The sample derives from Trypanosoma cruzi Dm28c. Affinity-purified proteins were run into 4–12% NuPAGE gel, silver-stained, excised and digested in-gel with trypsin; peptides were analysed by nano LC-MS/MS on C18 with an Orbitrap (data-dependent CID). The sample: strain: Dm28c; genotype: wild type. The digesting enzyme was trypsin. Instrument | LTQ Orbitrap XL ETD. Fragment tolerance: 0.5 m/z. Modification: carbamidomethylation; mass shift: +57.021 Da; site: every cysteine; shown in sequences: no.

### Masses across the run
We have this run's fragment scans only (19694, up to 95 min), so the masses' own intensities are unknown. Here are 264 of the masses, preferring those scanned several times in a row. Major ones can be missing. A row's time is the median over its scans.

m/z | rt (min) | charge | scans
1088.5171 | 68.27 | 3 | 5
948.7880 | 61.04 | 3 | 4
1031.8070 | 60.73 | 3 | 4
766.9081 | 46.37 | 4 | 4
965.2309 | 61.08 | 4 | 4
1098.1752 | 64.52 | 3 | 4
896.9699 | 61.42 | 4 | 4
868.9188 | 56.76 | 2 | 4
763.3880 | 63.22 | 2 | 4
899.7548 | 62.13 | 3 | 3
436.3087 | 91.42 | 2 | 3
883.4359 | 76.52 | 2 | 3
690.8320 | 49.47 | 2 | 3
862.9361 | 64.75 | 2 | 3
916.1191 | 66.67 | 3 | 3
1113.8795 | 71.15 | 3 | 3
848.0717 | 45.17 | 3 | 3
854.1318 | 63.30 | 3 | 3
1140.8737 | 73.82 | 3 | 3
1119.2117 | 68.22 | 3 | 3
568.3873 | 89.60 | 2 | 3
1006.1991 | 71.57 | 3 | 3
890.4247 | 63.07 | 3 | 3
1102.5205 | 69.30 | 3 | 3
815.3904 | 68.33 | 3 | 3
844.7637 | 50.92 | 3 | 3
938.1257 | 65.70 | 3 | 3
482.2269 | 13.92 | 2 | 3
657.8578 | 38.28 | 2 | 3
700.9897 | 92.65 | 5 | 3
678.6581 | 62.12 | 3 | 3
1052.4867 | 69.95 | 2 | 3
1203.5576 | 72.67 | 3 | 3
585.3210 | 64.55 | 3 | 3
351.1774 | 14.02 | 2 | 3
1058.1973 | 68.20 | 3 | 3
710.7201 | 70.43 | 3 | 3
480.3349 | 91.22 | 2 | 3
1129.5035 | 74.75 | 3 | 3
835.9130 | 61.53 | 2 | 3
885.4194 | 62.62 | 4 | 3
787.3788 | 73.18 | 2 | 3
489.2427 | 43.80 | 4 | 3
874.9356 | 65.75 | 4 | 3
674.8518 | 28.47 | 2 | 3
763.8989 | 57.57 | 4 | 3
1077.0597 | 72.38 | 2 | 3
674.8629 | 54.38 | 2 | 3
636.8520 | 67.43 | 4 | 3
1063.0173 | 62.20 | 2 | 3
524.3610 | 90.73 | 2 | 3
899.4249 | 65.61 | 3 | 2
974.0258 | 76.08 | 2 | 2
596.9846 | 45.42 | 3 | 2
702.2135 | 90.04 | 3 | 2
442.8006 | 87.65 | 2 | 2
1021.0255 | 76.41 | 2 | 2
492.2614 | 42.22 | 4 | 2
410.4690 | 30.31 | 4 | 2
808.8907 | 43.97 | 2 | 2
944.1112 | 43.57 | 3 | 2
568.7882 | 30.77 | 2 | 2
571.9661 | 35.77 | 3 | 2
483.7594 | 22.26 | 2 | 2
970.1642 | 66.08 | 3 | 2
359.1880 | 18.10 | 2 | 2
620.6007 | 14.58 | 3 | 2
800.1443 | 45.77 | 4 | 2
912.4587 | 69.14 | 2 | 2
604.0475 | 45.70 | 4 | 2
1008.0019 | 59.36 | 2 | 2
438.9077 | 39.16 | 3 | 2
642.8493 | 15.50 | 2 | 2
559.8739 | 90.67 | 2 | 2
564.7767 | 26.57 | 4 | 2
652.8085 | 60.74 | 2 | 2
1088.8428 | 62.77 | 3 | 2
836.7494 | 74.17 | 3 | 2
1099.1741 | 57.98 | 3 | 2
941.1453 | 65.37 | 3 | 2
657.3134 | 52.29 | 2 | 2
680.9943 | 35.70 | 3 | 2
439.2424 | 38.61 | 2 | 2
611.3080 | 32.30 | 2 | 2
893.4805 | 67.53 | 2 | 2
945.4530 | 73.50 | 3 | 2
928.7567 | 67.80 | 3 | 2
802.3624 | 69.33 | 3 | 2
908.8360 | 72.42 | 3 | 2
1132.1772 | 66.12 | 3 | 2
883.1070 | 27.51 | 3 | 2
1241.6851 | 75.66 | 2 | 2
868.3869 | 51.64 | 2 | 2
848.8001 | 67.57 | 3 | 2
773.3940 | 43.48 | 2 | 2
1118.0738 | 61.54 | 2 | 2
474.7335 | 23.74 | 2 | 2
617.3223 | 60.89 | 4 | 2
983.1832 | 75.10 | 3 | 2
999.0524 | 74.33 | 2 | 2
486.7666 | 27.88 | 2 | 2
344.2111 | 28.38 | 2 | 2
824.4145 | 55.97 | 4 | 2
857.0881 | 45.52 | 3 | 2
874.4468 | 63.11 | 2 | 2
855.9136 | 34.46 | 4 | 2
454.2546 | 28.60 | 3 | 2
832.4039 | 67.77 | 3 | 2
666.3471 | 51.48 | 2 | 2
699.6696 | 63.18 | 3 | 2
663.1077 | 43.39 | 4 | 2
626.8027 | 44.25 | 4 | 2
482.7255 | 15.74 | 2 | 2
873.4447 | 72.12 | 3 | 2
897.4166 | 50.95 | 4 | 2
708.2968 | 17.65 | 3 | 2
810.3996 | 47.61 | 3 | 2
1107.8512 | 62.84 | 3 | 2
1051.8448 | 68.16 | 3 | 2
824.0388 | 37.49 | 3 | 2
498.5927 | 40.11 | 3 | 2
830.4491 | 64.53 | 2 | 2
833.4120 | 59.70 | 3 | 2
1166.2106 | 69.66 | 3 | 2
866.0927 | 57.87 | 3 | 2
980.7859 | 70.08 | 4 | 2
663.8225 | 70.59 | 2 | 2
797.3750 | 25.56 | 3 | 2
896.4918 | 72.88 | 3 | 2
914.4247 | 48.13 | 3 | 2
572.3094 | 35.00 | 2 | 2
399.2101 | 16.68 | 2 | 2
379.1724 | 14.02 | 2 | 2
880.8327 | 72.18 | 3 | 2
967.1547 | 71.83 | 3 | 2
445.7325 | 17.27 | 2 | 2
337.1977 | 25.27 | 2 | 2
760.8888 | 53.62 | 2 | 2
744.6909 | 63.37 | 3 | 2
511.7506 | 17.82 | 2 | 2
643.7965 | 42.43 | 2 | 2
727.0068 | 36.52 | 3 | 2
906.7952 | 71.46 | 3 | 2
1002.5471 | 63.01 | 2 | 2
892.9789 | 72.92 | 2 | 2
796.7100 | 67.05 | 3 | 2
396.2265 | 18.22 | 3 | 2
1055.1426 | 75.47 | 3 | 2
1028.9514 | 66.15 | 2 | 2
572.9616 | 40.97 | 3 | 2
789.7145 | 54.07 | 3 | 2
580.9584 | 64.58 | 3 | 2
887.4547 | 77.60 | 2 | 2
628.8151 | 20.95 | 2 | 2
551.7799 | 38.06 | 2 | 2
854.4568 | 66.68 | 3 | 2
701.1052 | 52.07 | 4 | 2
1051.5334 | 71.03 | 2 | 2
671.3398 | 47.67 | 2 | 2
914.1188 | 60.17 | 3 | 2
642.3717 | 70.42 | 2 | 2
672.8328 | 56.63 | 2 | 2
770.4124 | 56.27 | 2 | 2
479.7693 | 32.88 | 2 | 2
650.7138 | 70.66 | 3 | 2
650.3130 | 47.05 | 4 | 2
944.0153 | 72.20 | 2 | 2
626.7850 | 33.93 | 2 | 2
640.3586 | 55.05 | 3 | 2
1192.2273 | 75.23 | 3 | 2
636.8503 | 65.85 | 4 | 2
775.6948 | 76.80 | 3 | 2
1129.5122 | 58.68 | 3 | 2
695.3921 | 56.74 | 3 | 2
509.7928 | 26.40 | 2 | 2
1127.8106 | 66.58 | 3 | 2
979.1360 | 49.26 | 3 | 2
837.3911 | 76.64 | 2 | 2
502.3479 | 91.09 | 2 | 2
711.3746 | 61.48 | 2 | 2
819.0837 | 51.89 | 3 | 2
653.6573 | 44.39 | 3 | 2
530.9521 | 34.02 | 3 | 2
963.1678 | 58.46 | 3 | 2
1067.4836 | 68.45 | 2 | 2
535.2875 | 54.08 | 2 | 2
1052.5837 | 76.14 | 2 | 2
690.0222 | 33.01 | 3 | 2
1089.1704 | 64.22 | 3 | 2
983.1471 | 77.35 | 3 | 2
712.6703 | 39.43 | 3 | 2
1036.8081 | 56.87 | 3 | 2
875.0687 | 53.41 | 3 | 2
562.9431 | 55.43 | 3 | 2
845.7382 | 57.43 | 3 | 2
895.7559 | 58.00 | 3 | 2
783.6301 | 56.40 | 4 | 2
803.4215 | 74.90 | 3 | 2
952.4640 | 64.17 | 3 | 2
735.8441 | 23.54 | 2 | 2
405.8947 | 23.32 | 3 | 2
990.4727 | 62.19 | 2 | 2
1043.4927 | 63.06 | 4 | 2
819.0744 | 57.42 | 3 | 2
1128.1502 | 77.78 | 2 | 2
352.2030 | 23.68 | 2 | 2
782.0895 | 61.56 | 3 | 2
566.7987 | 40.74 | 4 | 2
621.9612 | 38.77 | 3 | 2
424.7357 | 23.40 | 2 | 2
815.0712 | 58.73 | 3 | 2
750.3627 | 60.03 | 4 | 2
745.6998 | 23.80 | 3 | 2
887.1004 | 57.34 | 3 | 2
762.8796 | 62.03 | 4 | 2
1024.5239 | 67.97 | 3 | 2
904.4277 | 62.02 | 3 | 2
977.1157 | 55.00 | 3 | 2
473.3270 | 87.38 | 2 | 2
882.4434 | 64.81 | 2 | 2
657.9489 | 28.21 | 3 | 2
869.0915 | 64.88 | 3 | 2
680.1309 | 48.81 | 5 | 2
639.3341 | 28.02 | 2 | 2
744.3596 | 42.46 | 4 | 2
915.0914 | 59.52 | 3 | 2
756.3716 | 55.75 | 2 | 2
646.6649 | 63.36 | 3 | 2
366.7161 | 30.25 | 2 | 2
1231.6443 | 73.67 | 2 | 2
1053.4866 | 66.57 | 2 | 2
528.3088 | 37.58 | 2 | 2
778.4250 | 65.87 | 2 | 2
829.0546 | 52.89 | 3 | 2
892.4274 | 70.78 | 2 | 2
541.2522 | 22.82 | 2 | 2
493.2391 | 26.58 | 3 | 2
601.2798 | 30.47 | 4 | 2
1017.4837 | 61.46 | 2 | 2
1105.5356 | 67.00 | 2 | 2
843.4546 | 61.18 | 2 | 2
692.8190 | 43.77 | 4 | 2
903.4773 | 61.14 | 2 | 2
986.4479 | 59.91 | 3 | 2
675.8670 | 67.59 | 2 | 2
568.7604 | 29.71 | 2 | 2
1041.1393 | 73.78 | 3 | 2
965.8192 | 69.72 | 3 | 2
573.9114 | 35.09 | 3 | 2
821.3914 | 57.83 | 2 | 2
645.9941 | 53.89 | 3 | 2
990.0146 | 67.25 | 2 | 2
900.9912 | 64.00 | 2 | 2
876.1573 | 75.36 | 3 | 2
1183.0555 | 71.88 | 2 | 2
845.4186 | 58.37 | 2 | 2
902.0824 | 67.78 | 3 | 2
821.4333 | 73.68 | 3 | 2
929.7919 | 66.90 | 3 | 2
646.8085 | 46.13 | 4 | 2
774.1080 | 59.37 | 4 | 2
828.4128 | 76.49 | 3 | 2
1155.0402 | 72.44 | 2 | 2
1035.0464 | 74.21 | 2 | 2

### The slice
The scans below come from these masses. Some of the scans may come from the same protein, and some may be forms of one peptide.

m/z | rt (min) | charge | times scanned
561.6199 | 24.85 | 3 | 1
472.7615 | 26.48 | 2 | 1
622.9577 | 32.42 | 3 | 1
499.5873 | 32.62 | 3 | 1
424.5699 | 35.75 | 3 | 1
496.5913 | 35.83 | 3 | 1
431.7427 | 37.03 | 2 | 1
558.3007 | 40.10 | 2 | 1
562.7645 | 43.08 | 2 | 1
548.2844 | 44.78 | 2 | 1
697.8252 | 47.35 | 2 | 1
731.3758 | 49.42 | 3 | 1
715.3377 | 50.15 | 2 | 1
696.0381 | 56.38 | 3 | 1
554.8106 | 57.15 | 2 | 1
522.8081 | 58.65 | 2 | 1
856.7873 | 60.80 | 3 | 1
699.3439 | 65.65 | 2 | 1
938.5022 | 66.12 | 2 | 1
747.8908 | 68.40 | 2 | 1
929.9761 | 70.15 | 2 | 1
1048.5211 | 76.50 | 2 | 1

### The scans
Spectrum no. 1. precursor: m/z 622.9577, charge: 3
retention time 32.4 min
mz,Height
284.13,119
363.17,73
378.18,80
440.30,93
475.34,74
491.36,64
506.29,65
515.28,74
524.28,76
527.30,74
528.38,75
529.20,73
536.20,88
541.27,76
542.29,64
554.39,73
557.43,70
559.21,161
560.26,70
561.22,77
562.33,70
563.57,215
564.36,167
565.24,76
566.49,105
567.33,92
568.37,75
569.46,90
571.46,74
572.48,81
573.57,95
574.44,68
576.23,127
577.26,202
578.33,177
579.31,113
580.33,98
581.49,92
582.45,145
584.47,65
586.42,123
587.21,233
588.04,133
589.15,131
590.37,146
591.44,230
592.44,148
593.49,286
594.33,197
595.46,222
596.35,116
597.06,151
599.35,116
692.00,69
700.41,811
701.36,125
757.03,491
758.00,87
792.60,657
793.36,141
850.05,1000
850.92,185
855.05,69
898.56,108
Peak annotations: y3 +CAK = 378.18, y8²⁺ = 515.28, y11²⁺ +CLP = 700.41, y12²⁺ +I = 757.03, y13²⁺ +A = 792.60, y14²⁺ +D = 850.05, y15²⁺ +P = 898.56, b3 +APD = 284.13
Match: APDAICLPNRHEDCAK (confident)
From: Alkylglycerone-phosphate synthase (TCDM_06263, V5BCB2)

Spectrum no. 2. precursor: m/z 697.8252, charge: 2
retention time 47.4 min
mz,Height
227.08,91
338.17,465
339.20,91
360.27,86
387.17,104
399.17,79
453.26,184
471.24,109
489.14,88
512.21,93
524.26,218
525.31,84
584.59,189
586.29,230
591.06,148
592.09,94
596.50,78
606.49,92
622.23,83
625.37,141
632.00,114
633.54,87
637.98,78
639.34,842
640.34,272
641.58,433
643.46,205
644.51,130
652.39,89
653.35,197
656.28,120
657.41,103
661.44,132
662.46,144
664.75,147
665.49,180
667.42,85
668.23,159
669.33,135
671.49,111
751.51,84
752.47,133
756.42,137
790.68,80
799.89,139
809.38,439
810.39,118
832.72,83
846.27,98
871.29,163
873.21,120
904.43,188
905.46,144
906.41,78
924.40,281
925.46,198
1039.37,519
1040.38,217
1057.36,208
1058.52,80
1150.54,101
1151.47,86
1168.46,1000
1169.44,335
Peak annotations: y2 +YR = 338.17, y4 +AD = 524.26, y5 +D = 639.34, y6 +L = 752.47, y7 +G = 809.38, y8 +D = 924.40, y9 +D = 1039.37, y10 +E = 1168.46, y11²⁺ +L = 641.58, b2 +IL = 227.08, b4 +ED = 471.24, b5 +D = 586.29, b7 +GL = 756.42, b8 +D = 871.29, b10 +AD = 1057.36, y5-NH3 = 622.23, b6-H2O = 625.37, b4-H2O or y3 = 453.26, y4 M+1 = 525.31, y5 M+1 = 640.34, y7 M+1 = 810.39, y8 M+1 = 925.46, y9 M+1 = 1040.38, b10 M+1 = 1058.52, y10 M+1 = 1169.44
Match: ILEDDGLDADYR (confident)
From: glutamine synthetase (TCDM_13663, V5CHQ8)

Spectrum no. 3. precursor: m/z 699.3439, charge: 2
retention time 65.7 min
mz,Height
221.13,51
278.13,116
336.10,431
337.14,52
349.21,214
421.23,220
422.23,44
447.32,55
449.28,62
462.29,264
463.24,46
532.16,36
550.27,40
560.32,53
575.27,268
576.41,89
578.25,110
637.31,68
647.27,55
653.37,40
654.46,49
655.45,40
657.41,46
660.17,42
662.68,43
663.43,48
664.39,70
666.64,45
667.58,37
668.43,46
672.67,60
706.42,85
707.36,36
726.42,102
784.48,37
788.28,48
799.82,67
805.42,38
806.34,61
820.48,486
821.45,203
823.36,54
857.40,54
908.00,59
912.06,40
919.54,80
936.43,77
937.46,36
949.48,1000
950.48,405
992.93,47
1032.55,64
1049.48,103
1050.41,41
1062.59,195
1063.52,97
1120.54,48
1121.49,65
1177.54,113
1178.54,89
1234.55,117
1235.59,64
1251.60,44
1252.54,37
Peak annotations: y2 +MK = 278.13, y3 +A = 349.21, y4 +L = 462.29, y5 +L = 575.27, y6 +M = 706.42, y7 +N = 820.48, y8 +E = 949.48, y9 +I = 1062.59, y10 +D = 1177.54, b2 +YG = 221.13, b3 +D = 336.10, b4 +I = 449.28, b5 +E = 578.25, b7 +NM = 823.36, b8 +L = 936.43, b9 +L = 1049.48, b10 +A = 1120.54, b11 +M = 1251.60, b5-H2O = 560.32, b7-H2O = 805.42, b7-NH3 = 806.34, b9-NH3 = 1032.55, a4 = 421.23, a5 = 550.27, y11 or b11-NH3 = 1234.55, y4 M+1 = 463.24, y5 M+1 = 576.41, y6 M+1 = 707.36, y7 M+1 = 821.45, b8 M+1 = 937.46, y8 M+1 = 950.48, b9 M+1 = 1050.41, y9 M+1 = 1063.52, y10 M+1 = 1178.54, b11 M+1 = 1252.54
Match: YGDIENMLLAMK (confident)
From: Alkylglycerone-phosphate synthase (TCDM_06263, V5BCB2)

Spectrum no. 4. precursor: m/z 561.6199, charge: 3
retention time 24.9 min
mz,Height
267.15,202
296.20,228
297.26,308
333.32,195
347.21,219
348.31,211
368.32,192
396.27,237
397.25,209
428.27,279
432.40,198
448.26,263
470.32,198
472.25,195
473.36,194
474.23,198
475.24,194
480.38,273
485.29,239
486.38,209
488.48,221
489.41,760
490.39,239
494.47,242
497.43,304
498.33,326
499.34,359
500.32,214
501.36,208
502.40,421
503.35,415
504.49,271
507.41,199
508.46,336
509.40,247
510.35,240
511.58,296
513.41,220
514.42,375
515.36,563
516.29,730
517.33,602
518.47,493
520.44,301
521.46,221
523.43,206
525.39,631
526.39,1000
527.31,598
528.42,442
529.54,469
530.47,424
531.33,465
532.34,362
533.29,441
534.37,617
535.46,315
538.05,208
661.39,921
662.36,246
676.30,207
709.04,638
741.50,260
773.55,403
Peak annotations: y3 +GTR = 333.32, y4 +V = 432.40, y5 +G = 489.41, y7 +TA = 661.39, y10²⁺ +NEV = 502.40, y14²⁺ = 709.04, y15²⁺ +E = 773.55, b2 +HE = 267.15, b3 +T = 368.32, y5 M+1 = 490.39
Match: HETSKPNEVTAGVGTR (confident)
From: glutamine synthetase (TCDM_13663, V5CHQ8)

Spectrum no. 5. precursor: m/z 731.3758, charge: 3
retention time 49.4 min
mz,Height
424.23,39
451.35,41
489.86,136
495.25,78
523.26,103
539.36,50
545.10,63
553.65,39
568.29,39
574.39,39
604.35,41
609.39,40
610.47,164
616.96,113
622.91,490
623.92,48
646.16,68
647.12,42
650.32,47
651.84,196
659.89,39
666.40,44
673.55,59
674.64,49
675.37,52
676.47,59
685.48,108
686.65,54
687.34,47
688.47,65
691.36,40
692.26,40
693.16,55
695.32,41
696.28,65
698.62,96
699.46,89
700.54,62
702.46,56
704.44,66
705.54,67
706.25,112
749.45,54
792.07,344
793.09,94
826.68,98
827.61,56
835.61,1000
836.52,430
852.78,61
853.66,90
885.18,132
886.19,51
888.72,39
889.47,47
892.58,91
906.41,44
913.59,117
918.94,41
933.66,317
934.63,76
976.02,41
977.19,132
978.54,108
Peak annotations: y4 = 539.36, y8 = 978.54, y8²⁺ = 489.86, y13²⁺ = 792.07, y14²⁺ +S = 835.61, y15²⁺ +V = 885.18, y16²⁺ +P = 933.66, y16³⁺ = 622.91, y17²⁺ +S = 977.19, y17³⁺ = 651.84, b4 = 424.23, b5 +V = 523.26, y10²⁺ or b6 = 610.47
Match: [Gln->pyro-Glu]-QQSPVSFSELQPNEVVHRK (confident)
From: carbonic anhydrase (TCDM_04595, V5BKV6)

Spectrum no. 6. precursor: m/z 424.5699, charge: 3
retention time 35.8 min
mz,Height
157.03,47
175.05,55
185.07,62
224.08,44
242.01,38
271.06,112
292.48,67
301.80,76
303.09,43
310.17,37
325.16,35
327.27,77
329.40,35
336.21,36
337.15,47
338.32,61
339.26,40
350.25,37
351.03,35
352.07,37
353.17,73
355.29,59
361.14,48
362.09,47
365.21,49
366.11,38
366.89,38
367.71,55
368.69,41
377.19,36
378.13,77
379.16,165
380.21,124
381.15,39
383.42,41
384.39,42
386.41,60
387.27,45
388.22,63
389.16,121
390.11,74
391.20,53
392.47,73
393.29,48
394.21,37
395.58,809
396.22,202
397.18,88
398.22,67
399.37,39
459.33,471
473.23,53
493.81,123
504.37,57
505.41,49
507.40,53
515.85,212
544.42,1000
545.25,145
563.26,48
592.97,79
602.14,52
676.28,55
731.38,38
Peak annotations: y1 +R = 175.05, y4 +AVK = 473.23, y6 +EE = 731.38, y8²⁺ +SV = 459.33, y9²⁺ +I = 515.85, y10²⁺ +G = 544.42, y11³⁺ +P = 395.58, b2 +SP = 185.07, b4 +GI = 355.29, b6²⁺ +SV = 271.06
Match: SPGISVEEAVKR (confident)
From: Alkylglycerone-phosphate synthase (TCDM_06263, V5BCB2)

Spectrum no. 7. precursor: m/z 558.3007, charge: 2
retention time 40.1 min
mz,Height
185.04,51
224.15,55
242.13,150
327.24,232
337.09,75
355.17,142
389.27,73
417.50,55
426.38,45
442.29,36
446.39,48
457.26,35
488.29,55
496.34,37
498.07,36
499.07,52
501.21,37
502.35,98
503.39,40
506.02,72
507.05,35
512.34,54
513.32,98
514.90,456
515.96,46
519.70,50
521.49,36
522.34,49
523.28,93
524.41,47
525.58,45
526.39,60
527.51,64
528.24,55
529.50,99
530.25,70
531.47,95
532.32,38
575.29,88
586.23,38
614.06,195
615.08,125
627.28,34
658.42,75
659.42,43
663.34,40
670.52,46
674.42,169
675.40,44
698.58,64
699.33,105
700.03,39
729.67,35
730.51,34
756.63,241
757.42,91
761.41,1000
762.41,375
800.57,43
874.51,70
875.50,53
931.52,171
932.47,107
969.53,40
Relative to scan 6, this peptide measures about 156.10 Da lighter. The peaks in common include scan 6's b2 and b4. Moved by the same mass: scan 6's y6 to 575.29 (y5 here).
Peak annotations: y4 = 446.39, y5 +E = 575.29, y6 +V = 674.42, y7 +S = 761.41, y8 +I = 874.51, y9 +G = 931.52, y10²⁺ +P = 514.90, b2 +SP = 185.04, b3 +G = 242.13, b4 +I = 355.17, b5 +S = 442.29, b10 = 969.53, b3-H2O = 224.15, b6-H2O = 523.28, a4 = 327.24, a6 = 513.32, y6 M+1 = 675.40, y7 M+1 = 762.41, y9 M+1 = 932.47
Match: SPGISVEEAVK (confident)
From: Alkylglycerone-phosphate synthase (TCDM_06263, V5BCB2)

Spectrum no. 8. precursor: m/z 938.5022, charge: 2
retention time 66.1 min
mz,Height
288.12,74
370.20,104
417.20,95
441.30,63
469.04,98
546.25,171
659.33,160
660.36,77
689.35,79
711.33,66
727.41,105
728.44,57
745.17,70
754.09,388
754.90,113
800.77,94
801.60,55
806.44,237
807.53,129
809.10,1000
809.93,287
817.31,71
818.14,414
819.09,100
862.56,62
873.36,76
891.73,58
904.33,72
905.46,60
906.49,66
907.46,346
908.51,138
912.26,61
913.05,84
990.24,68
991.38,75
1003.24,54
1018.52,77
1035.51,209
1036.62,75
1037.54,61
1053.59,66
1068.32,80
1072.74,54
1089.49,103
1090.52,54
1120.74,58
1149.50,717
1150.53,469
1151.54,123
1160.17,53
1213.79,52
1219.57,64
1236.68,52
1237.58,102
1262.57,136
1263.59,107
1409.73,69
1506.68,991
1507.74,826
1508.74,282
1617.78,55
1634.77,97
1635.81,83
Peak annotations: y2 +LR = 288.12, y3 +E = 417.20, y4 +E = 546.25, y5 +L = 659.33, y6 +F = 806.44, y7 +T = 907.46, y8 +Q = 1035.51, y9 +N = 1149.50, y10 +I = 1262.57, y11 +F = 1409.73, y12 +P = 1506.68, y12²⁺ = 754.09, y13 +Q = 1634.77, y13²⁺ = 818.14, b3 +LQQ = 370.20, b6 +PFI = 727.41, y8-NH3 = 1018.52, y13-NH3 = 1617.78, y13-H2O²⁺ = 809.10, b9-NH3 = 1053.59, y5 M+1 = 660.36, b6 M+1 = 728.44, y6 M+1 = 807.53, y7 M+1 = 908.51, y8 M+1 = 1036.62, y9 M+1 = 1150.53, y10 M+1 = 1263.59, y12 M+1 = 1507.74, y13 M+1 = 1635.81
Match: LQQPFINQTFLEELR (confident)
From: Alkylglycerone-phosphate synthase (TCDM_06263, V5BCB2)

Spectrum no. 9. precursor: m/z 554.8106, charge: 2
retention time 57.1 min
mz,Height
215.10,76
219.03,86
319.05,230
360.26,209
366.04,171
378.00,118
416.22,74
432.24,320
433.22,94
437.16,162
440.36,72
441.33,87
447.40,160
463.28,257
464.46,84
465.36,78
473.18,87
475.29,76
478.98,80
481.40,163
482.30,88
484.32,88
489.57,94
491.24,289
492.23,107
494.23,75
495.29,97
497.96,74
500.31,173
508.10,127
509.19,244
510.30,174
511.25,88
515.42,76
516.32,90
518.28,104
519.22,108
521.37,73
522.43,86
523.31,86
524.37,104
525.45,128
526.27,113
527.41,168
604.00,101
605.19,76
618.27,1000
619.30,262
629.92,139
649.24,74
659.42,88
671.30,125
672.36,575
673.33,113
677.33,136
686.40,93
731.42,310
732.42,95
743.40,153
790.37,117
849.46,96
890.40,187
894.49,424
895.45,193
Peak annotations: y3 +SGR = 319.05, y4 +L = 432.24, y5 +W = 618.27, y6 +I = 731.42, y7 +Y = 894.49, b4 = 491.24, b5 +W = 677.33, b6 +L = 790.37, b3-H2O = 360.26, b4-H2O = 473.18, b5-H2O = 659.42, y4 M+1 = 433.22, b4 M+1 = 492.23, y5 M+1 = 619.30, y6 M+1 = 732.42, y7 M+1 = 895.45
Match: LTYIWLSGR (confident)
From: glutamine synthetase (TCDM_13663, V5CHQ8)

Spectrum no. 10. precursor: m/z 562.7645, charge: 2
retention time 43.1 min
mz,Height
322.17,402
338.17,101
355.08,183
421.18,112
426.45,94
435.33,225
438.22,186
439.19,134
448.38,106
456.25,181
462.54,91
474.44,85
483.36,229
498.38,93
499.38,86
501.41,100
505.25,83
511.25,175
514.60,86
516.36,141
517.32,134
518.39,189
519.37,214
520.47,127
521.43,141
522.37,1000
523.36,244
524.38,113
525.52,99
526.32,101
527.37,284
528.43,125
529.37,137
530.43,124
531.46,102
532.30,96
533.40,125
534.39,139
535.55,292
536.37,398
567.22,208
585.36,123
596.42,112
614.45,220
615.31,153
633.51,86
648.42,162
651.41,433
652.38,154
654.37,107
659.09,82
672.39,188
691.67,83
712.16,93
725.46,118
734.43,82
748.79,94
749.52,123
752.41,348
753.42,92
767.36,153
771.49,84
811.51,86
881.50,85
Peak annotations: y2 +FR = 322.17, y3 +L = 435.33, y4 +S = 522.37, y5 +E = 651.41, y6 +T = 752.41, y7 +E = 881.50, y6-H2O = 734.43, b3-H2O = 355.08, b4-H2O = 456.25, y4 M+1 = 523.36, y5 M+1 = 652.38, y6 M+1 = 753.42
Match: ENETESLFR (confident)
From: carbonic anhydrase (TCDM_04595, V5BKV6)

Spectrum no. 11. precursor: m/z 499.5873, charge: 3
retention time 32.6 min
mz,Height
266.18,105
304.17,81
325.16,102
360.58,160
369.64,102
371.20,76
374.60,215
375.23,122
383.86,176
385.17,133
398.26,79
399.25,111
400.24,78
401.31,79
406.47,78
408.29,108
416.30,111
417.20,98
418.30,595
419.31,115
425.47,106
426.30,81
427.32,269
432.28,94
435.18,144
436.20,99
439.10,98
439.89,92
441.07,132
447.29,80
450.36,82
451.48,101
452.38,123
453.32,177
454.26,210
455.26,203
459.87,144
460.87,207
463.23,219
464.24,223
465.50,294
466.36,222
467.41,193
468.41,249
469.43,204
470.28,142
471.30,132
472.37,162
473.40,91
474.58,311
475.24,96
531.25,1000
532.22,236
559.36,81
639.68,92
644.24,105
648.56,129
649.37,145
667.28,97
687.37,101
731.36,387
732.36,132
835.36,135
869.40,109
Peak annotations: y5 = 531.25, y6 +I = 644.24, y7 +S = 731.36, b6 = 667.28, b7²⁺ +V = 383.86, b8²⁺ +S = 427.32, b8-H2O²⁺ = 418.30, y7 M+1 = 732.36
Match: HHYAGTVSIPGTEK (fairly confident)
From: Uncharacterized protein (TCDM_14416, V5B5U3)

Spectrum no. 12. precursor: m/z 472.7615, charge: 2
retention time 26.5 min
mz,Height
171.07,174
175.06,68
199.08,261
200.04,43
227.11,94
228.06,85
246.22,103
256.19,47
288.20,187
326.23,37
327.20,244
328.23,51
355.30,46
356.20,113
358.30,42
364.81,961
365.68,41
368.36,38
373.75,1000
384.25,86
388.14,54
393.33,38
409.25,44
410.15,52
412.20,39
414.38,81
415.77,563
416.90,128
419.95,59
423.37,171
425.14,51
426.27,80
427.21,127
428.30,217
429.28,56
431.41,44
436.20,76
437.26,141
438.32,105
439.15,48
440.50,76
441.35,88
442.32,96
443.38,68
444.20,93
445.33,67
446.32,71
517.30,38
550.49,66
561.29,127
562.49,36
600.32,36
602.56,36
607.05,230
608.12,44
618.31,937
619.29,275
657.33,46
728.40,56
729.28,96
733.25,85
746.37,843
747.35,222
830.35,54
Peak annotations: y1 +R = 175.06, y2 +L = 288.20, y5 +SGE = 561.29, y6 +G = 618.31, y7 +Q = 746.37, y7²⁺ = 373.75, y8²⁺ +V = 423.37, b2 +VV = 199.08, b3 +Q = 327.20, b4 +G = 384.25, b7 +SGE = 657.33, y6-H2O = 600.32, y7-H2O = 728.40, y7-H2O²⁺ = 364.81, y8-H2O²⁺ = 414.38, a2 = 171.07, a4 = 356.20, y5 M+1 = 562.49, y6 M+1 = 619.29, y7 M+1 = 747.35
Match: VVQGSGELR (confident)
From: Alkylglycerone-phosphate synthase (TCDM_06263, V5BCB2)

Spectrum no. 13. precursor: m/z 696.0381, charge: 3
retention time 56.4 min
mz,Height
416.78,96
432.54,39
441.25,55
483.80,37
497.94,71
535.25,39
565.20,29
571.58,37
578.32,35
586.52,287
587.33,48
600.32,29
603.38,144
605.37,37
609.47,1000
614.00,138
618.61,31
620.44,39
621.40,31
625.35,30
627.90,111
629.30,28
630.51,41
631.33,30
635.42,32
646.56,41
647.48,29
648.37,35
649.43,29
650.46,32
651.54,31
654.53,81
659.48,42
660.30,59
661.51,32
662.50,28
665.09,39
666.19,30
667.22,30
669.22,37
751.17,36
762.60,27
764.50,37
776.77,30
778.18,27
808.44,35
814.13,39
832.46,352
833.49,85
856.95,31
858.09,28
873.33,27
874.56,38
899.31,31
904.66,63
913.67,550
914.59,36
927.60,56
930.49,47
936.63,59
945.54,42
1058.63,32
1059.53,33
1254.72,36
Peak annotations: y4 = 535.25, y5 +L = 648.37, y7 +PS = 832.46, y7²⁺ = 416.78, y8 +L = 945.54, y14²⁺ = 808.44, y16²⁺ +PL = 913.67, y16³⁺ = 609.47, b5 = 586.52, b11 = 1254.72, b11²⁺ = 627.90, y16-H2O³⁺ = 603.38, b5 M+1 = 587.33, y7 M+1 = 833.49
Match: FIPLDDPTNKLPSLCTVR (tentative); else FIPLDDPTNKIPSLCTVR (tentative)
These differ only by I and L, which have the same mass.
From: carbonic anhydrase (TCDM_04595, V5BKV6)

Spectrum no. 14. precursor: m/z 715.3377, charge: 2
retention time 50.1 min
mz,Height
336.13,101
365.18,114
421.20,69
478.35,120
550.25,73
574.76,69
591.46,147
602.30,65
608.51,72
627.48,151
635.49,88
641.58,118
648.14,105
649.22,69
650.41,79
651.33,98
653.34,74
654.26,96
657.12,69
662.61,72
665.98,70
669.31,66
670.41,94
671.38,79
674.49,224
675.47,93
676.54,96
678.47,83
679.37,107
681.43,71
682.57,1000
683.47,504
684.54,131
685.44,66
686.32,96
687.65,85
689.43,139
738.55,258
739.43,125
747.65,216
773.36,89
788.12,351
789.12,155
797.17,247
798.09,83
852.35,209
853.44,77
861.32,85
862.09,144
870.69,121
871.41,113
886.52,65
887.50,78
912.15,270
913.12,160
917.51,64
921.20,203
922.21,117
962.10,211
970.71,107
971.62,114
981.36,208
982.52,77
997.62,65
Compared with scan 3, the neutral mass is about 31.99 Da heavier. The peaks in common include that scan's b3. Shifted by that mass: that scan's y6 to 738.55, y7 to 852.35, y8 to 981.36.
Peak annotations: y3 +AM[Oxidation]K = 365.18, y4 +L = 478.35, y5 +L = 591.46, y6 +M[Oxidation] = 738.55, y7 +N = 852.35, y8 +E = 981.36, b3 +YGD = 336.13, a4 = 421.20, a5 = 550.25, y6 M+1 = 739.43, y7 M+1 = 853.44, y8 M+1 = 982.52
Match: YGDIENM[Oxidation]LLAM[Oxidation]K (fairly confident)
From: Alkylglycerone-phosphate synthase (TCDM_06263, V5BCB2)

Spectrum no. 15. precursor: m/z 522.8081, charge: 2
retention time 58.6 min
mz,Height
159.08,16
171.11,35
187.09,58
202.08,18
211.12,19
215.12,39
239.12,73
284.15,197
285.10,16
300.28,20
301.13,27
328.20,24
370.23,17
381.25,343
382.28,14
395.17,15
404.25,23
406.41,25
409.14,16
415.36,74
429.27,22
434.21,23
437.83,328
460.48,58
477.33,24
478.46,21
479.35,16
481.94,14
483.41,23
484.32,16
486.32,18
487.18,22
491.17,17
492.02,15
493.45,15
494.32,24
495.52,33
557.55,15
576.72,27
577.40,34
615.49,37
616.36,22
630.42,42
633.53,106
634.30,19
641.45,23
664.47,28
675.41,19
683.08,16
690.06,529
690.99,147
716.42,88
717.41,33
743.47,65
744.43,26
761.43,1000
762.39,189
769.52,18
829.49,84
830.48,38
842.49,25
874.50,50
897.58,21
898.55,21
Peak annotations: y3 +QEK = 404.25, y5 +FI = 664.47, y6 +P = 761.43, y7 +L = 874.50, y7²⁺ = 437.83, y8²⁺ +L = 494.32, b2 +GL = 171.11, b3 +L = 284.15, b4 +P = 381.25, b6 +FI = 641.45, b8 +QE = 898.55, y6-H2O = 743.47, b4 M+1 = 382.28, y6 M+1 = 762.39
Match: GLLPFIQEK (confident)
From: Alkylglycerone-phosphate synthase (TCDM_06263, V5BCB2)

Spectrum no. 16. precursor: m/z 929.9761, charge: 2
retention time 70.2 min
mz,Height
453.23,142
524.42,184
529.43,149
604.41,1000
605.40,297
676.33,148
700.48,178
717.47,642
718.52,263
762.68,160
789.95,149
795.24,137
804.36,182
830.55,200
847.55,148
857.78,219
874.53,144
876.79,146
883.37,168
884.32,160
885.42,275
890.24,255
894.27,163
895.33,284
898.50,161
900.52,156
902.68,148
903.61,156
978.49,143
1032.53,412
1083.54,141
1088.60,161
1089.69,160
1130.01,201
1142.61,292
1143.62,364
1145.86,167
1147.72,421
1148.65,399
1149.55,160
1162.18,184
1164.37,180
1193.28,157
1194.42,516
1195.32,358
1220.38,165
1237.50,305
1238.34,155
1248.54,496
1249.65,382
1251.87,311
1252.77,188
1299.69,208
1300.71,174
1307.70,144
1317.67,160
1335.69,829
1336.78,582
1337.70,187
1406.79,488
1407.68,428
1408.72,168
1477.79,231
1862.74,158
Peak annotations: y6 = 604.41, y7 +I = 717.47, y8 +L = 830.55, y10 +DS = 1032.53, y11 +D = 1147.72, y12 +T = 1248.54, y13 +S = 1335.69, y14 +A = 1406.79, y15 +A = 1477.79, b4 = 453.23, b11 = 1142.61, y5-H2O = 529.43, y7-NH3 = 700.48, y9-NH3 = 900.52, y13-H2O = 1317.67, b12-H2O = 1237.50, y6 M+1 = 605.40, y7 M+1 = 718.52, b12-H2O M+1 = 1238.34, y12 M+1 = 1249.65, y13 M+1 = 1336.78, y14 M+1 = 1407.68
Match: FSFAASTDDSLIGSLISK (confident)
From: Alkylglycerone-phosphate synthase (TCDM_06263, V5BCB2)

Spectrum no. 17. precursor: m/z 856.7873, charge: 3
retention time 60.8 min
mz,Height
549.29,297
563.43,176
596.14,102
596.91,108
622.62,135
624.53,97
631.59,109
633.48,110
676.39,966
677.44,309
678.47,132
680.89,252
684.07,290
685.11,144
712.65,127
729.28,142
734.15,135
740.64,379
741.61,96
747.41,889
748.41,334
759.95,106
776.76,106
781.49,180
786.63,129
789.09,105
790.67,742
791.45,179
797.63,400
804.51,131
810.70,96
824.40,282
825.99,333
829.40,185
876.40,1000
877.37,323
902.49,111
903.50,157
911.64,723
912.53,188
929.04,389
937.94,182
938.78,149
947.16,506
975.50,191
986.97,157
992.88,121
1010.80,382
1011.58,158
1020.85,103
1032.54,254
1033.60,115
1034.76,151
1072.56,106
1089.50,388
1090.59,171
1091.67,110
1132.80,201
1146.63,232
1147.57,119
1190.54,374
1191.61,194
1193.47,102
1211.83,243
Peak annotations: y5 = 549.29, y7 +PT = 747.41, y8 +E = 876.40, y9 +V = 975.50, y10 +G = 1032.54, y11 +G = 1089.50, y12 +T = 1190.54, y20²⁺ = 947.16, b6 = 676.39, b12²⁺ = 596.91, b15²⁺ +SVT = 740.64, b17²⁺ +GG = 797.63, b19²⁺ +VE = 911.64, b21²⁺ +PT = 1010.80, b23²⁺ +PF = 1132.80, b25²⁺ +GT = 1211.83, y11-NH3 = 1072.56, b8-NH3 = 903.50, b8-H2O or b19-H2O²⁺ = 902.49, b6 M+1 = 677.44, y7 M+1 = 748.41, y8 M+1 = 877.37, y10 M+1 = 1033.60, y11 M+1 = 1090.59, y12 M+1 = 1191.61
Match: HNVVLIPFGGGTSVTGGVEPTPFGTK (confident)
From: Alkylglycerone-phosphate synthase (TCDM_06263, V5BCB2)

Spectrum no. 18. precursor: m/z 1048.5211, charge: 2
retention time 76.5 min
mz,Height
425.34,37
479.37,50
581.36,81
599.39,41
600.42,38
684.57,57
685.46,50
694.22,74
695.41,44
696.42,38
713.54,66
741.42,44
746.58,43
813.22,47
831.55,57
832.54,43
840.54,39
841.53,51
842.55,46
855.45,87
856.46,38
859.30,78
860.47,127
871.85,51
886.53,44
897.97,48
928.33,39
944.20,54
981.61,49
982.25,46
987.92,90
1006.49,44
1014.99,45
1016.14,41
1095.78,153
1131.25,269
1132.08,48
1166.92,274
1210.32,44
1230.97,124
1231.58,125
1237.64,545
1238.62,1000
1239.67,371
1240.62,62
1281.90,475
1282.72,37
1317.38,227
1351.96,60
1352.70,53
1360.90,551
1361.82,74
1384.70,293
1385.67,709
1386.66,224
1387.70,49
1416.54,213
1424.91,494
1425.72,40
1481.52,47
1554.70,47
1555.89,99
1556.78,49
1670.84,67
Peak annotations: y5 = 479.37, y7 +FD = 741.42, y8 +N = 855.45, y11 +PVW = 1237.64, y12 +F = 1384.70, y14 +GI = 1554.70, b6 = 599.39, b8 +IF = 859.30, b6-H2O = 581.36, b8-H2O = 841.53, a8 = 831.55, y8 M+1 = 856.46
Match: ELLADGIFPVWNFDGSSTK (fairly confident)
From: glutamine synthetase (TCDM_13663, V5CHQ8)

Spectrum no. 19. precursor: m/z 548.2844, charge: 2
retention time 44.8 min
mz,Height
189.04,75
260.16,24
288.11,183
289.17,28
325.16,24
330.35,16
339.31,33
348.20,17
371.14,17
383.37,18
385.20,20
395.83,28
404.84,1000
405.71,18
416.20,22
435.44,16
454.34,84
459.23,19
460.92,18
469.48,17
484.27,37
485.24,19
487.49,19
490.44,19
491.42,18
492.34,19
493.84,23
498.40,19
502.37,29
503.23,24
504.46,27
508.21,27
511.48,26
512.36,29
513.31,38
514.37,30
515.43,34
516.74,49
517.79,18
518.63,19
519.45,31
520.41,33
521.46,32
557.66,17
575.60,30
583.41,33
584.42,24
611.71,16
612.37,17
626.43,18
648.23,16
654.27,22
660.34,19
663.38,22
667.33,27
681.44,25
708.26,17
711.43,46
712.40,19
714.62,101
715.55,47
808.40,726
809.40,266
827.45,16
Peak annotations: y4 = 484.27, y5 +V = 583.41, y6 +A = 654.27, y7 +G = 711.43, y8 +P = 808.40, y8²⁺ = 404.84, y9²⁺ +V = 454.34, b2 +MG = 189.04, b3 +V = 288.11, b6 +PGA = 513.31, a3 = 260.16, y7 M+1 = 712.40
Match: MGVPGAVQSHL (confident)
From: Alkylglycerone-phosphate synthase (TCDM_06263, V5BCB2)

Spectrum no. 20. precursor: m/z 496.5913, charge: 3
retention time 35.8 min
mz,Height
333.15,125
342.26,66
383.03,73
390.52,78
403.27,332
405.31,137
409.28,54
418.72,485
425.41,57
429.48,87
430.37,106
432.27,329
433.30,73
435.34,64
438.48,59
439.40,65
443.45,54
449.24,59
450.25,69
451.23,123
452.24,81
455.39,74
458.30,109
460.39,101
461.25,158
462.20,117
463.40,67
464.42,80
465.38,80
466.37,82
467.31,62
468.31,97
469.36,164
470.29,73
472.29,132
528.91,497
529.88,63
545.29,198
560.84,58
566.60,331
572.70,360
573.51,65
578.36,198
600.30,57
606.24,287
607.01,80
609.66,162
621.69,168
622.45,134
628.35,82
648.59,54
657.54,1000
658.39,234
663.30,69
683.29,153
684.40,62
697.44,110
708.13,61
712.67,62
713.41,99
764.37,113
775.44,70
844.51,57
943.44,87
Peak annotations: y3 +SAR = 333.15, y4 +V = 432.27, y5 +L = 545.29, y7²⁺ +PY = 403.27, b7 = 683.29, b7²⁺ = 342.26, b9 +PY = 943.44, b9²⁺ = 472.29, b10²⁺ +L = 528.91, b11²⁺ +V = 578.36, b12²⁺ +S = 621.69, b13²⁺ +A = 657.54, y4 M+1 = 433.30, b7 M+1 = 684.40
Match: RPAGDADPYLVSAR (confident)
From: glutamine synthetase (TCDM_13663, V5CHQ8)

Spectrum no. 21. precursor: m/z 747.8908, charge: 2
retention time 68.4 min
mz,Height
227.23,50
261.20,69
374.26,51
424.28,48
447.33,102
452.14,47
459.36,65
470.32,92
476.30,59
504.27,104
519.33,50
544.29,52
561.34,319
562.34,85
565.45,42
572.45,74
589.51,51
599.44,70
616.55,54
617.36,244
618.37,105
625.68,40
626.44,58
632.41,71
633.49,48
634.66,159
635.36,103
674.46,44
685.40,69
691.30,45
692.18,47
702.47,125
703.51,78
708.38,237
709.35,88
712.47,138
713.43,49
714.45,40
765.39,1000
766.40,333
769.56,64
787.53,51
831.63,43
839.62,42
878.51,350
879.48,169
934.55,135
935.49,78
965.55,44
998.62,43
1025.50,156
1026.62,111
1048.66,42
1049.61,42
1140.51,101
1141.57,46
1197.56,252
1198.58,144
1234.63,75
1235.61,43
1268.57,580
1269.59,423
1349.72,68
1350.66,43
Peak annotations: y2 +NK = 261.20, y3 +W = 447.33, y4 +N = 561.34, y5 +F = 708.38, y6 +G = 765.39, y7 +L = 878.51, y8 +F = 1025.50, y9 +D = 1140.51, y10 +G = 1197.56, y11 +A = 1268.57, b2 +LI = 227.23, b5 +AGD = 470.32, b6 +F = 617.36, b8 +LG = 787.53, b9 +F = 934.55, b10 +N = 1048.66, b11 +W = 1234.63, y4-NH3 = 544.29, b7-H2O = 712.47, b8-H2O = 769.56, a7 = 702.47, y4 M+1 = 562.34, b6 M+1 = 618.37, y5 M+1 = 709.35, y6 M+1 = 766.40, y7 M+1 = 879.48, b9 M+1 = 935.49, y8 M+1 = 1026.62, y9 M+1 = 1141.57, y10 M+1 = 1198.58, b11 M+1 = 1235.61, y11 M+1 = 1269.59
Match: LIAGDFLGFNWNK (confident)
From: Uncharacterized protein (TCDM_14416, V5B5U3)

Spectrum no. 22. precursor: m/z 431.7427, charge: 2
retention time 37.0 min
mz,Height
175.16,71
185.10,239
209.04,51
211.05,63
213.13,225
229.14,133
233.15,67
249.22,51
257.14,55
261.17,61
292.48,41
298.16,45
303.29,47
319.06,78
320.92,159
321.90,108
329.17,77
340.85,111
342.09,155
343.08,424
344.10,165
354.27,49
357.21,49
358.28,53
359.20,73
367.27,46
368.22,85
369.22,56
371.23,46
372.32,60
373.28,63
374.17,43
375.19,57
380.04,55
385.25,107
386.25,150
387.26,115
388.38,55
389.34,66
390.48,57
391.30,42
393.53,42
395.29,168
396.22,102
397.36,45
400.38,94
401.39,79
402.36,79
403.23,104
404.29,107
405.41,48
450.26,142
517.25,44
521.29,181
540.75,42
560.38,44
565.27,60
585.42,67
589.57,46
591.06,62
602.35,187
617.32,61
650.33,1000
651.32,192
Peak annotations: y1 +R = 175.16, y2 +Q = 303.29, y3 +F = 450.26, y4 +A = 521.29, y5 +E = 650.33, b2 +LV = 213.13, b3 +E = 342.09, b5 +AF = 560.38, b4-H2O = 395.29, a2 = 185.10, a4 = 385.25, y5 M+1 = 651.32
Match: LVEAFQR (confident)
From: carbonic anhydrase (TCDM_04595, V5BKV6)

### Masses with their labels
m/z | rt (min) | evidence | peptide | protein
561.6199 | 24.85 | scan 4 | HETSKPNEVTAGVGTR | glutamine synthetase (V5CHQ8)
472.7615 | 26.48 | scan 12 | VVQGSGELR | Alkylglycerone-phosphate synthase (V5BCB2)
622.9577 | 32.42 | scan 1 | APDAICLPNRHEDCAK | Alkylglycerone-phosphate synthase (V5BCB2)
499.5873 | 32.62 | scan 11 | HHYAGTVSIPGTEK | Uncharacterized protein (V5B5U3)
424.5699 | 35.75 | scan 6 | SPGISVEEAVKR | Alkylglycerone-phosphate synthase (V5BCB2)
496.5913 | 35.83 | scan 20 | RPAGDADPYLVSAR | glutamine synthetase (V5CHQ8)
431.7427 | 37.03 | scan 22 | LVEAFQR | carbonic anhydrase (V5BKV6)
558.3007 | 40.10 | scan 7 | SPGISVEEAVK | Alkylglycerone-phosphate synthase (V5BCB2)
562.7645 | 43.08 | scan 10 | ENETESLFR | carbonic anhydrase (V5BKV6)
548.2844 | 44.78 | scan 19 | MGVPGAVQSHL | Alkylglycerone-phosphate synthase (V5BCB2)
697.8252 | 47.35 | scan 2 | ILEDDGLDADYR | glutamine synthetase (V5CHQ8)
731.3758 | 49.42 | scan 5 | [Gln->pyro-Glu]-QQSPVSFSELQPNEVVHRK | carbonic anhydrase (V5BKV6)
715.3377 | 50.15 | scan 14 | YGDIENM[Oxidation]LLAM[Oxidation]K | Alkylglycerone-phosphate synthase (V5BCB2)
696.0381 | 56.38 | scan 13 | FIPLDDPTNKLPSLCTVR (I or L uncertain) | carbonic anhydrase (V5BKV6)
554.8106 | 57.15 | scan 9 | LTYIWLSGR | glutamine synthetase (V5CHQ8)
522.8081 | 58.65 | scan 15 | GLLPFIQEK | Alkylglycerone-phosphate synthase (V5BCB2)
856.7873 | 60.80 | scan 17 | HNVVLIPFGGGTSVTGGVEPTPFGTK | Alkylglycerone-phosphate synthase (V5BCB2)
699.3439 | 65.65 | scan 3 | YGDIENMLLAMK | Alkylglycerone-phosphate synthase (V5BCB2)
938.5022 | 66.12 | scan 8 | LQQPFINQTFLEELR | Alkylglycerone-phosphate synthase (V5BCB2)
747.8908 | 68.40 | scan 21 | LIAGDFLGFNWNK | Uncharacterized protein (V5B5U3)
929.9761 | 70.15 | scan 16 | FSFAASTDDSLIGSLISK | Alkylglycerone-phosphate synthase (V5BCB2)
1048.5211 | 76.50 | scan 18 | ELLADGIFPVWNFDGSSTK | glutamine synthetase (V5CHQ8)

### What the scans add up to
- Scans 1, 3, 6, 7, 8, 12, 14, 15, 16, 17 and 19: 10 peptides of Alkylglycerone-phosphate synthase (TCDM_06263, V5BCB2). These scans cover residues 44-61, 65-91, 129-144, 152-177, 251-262, 351-368 and 603-613 of its 613 residues.
- Scans 2, 4, 9, 18 and 20: 5 peptides of glutamine synthetase (TCDM_13663, V5CHQ8). These scans cover residues 13-21, 47-65, 228-239, 300-315 and 337-350 of its 381 residues.
- Scans 5, 10, 13 and 22: 4 peptides of carbonic anhydrase (TCDM_04595, V5BKV6). These scans cover residues 74-92, 125-142, 283-289 and 446-454 of its 464 residues.
- Scans 11 and 21: 2 peptides of Uncharacterized protein (TCDM_14416, V5B5U3). These scans cover residues 12-24 and 129-142 of its 146 residues.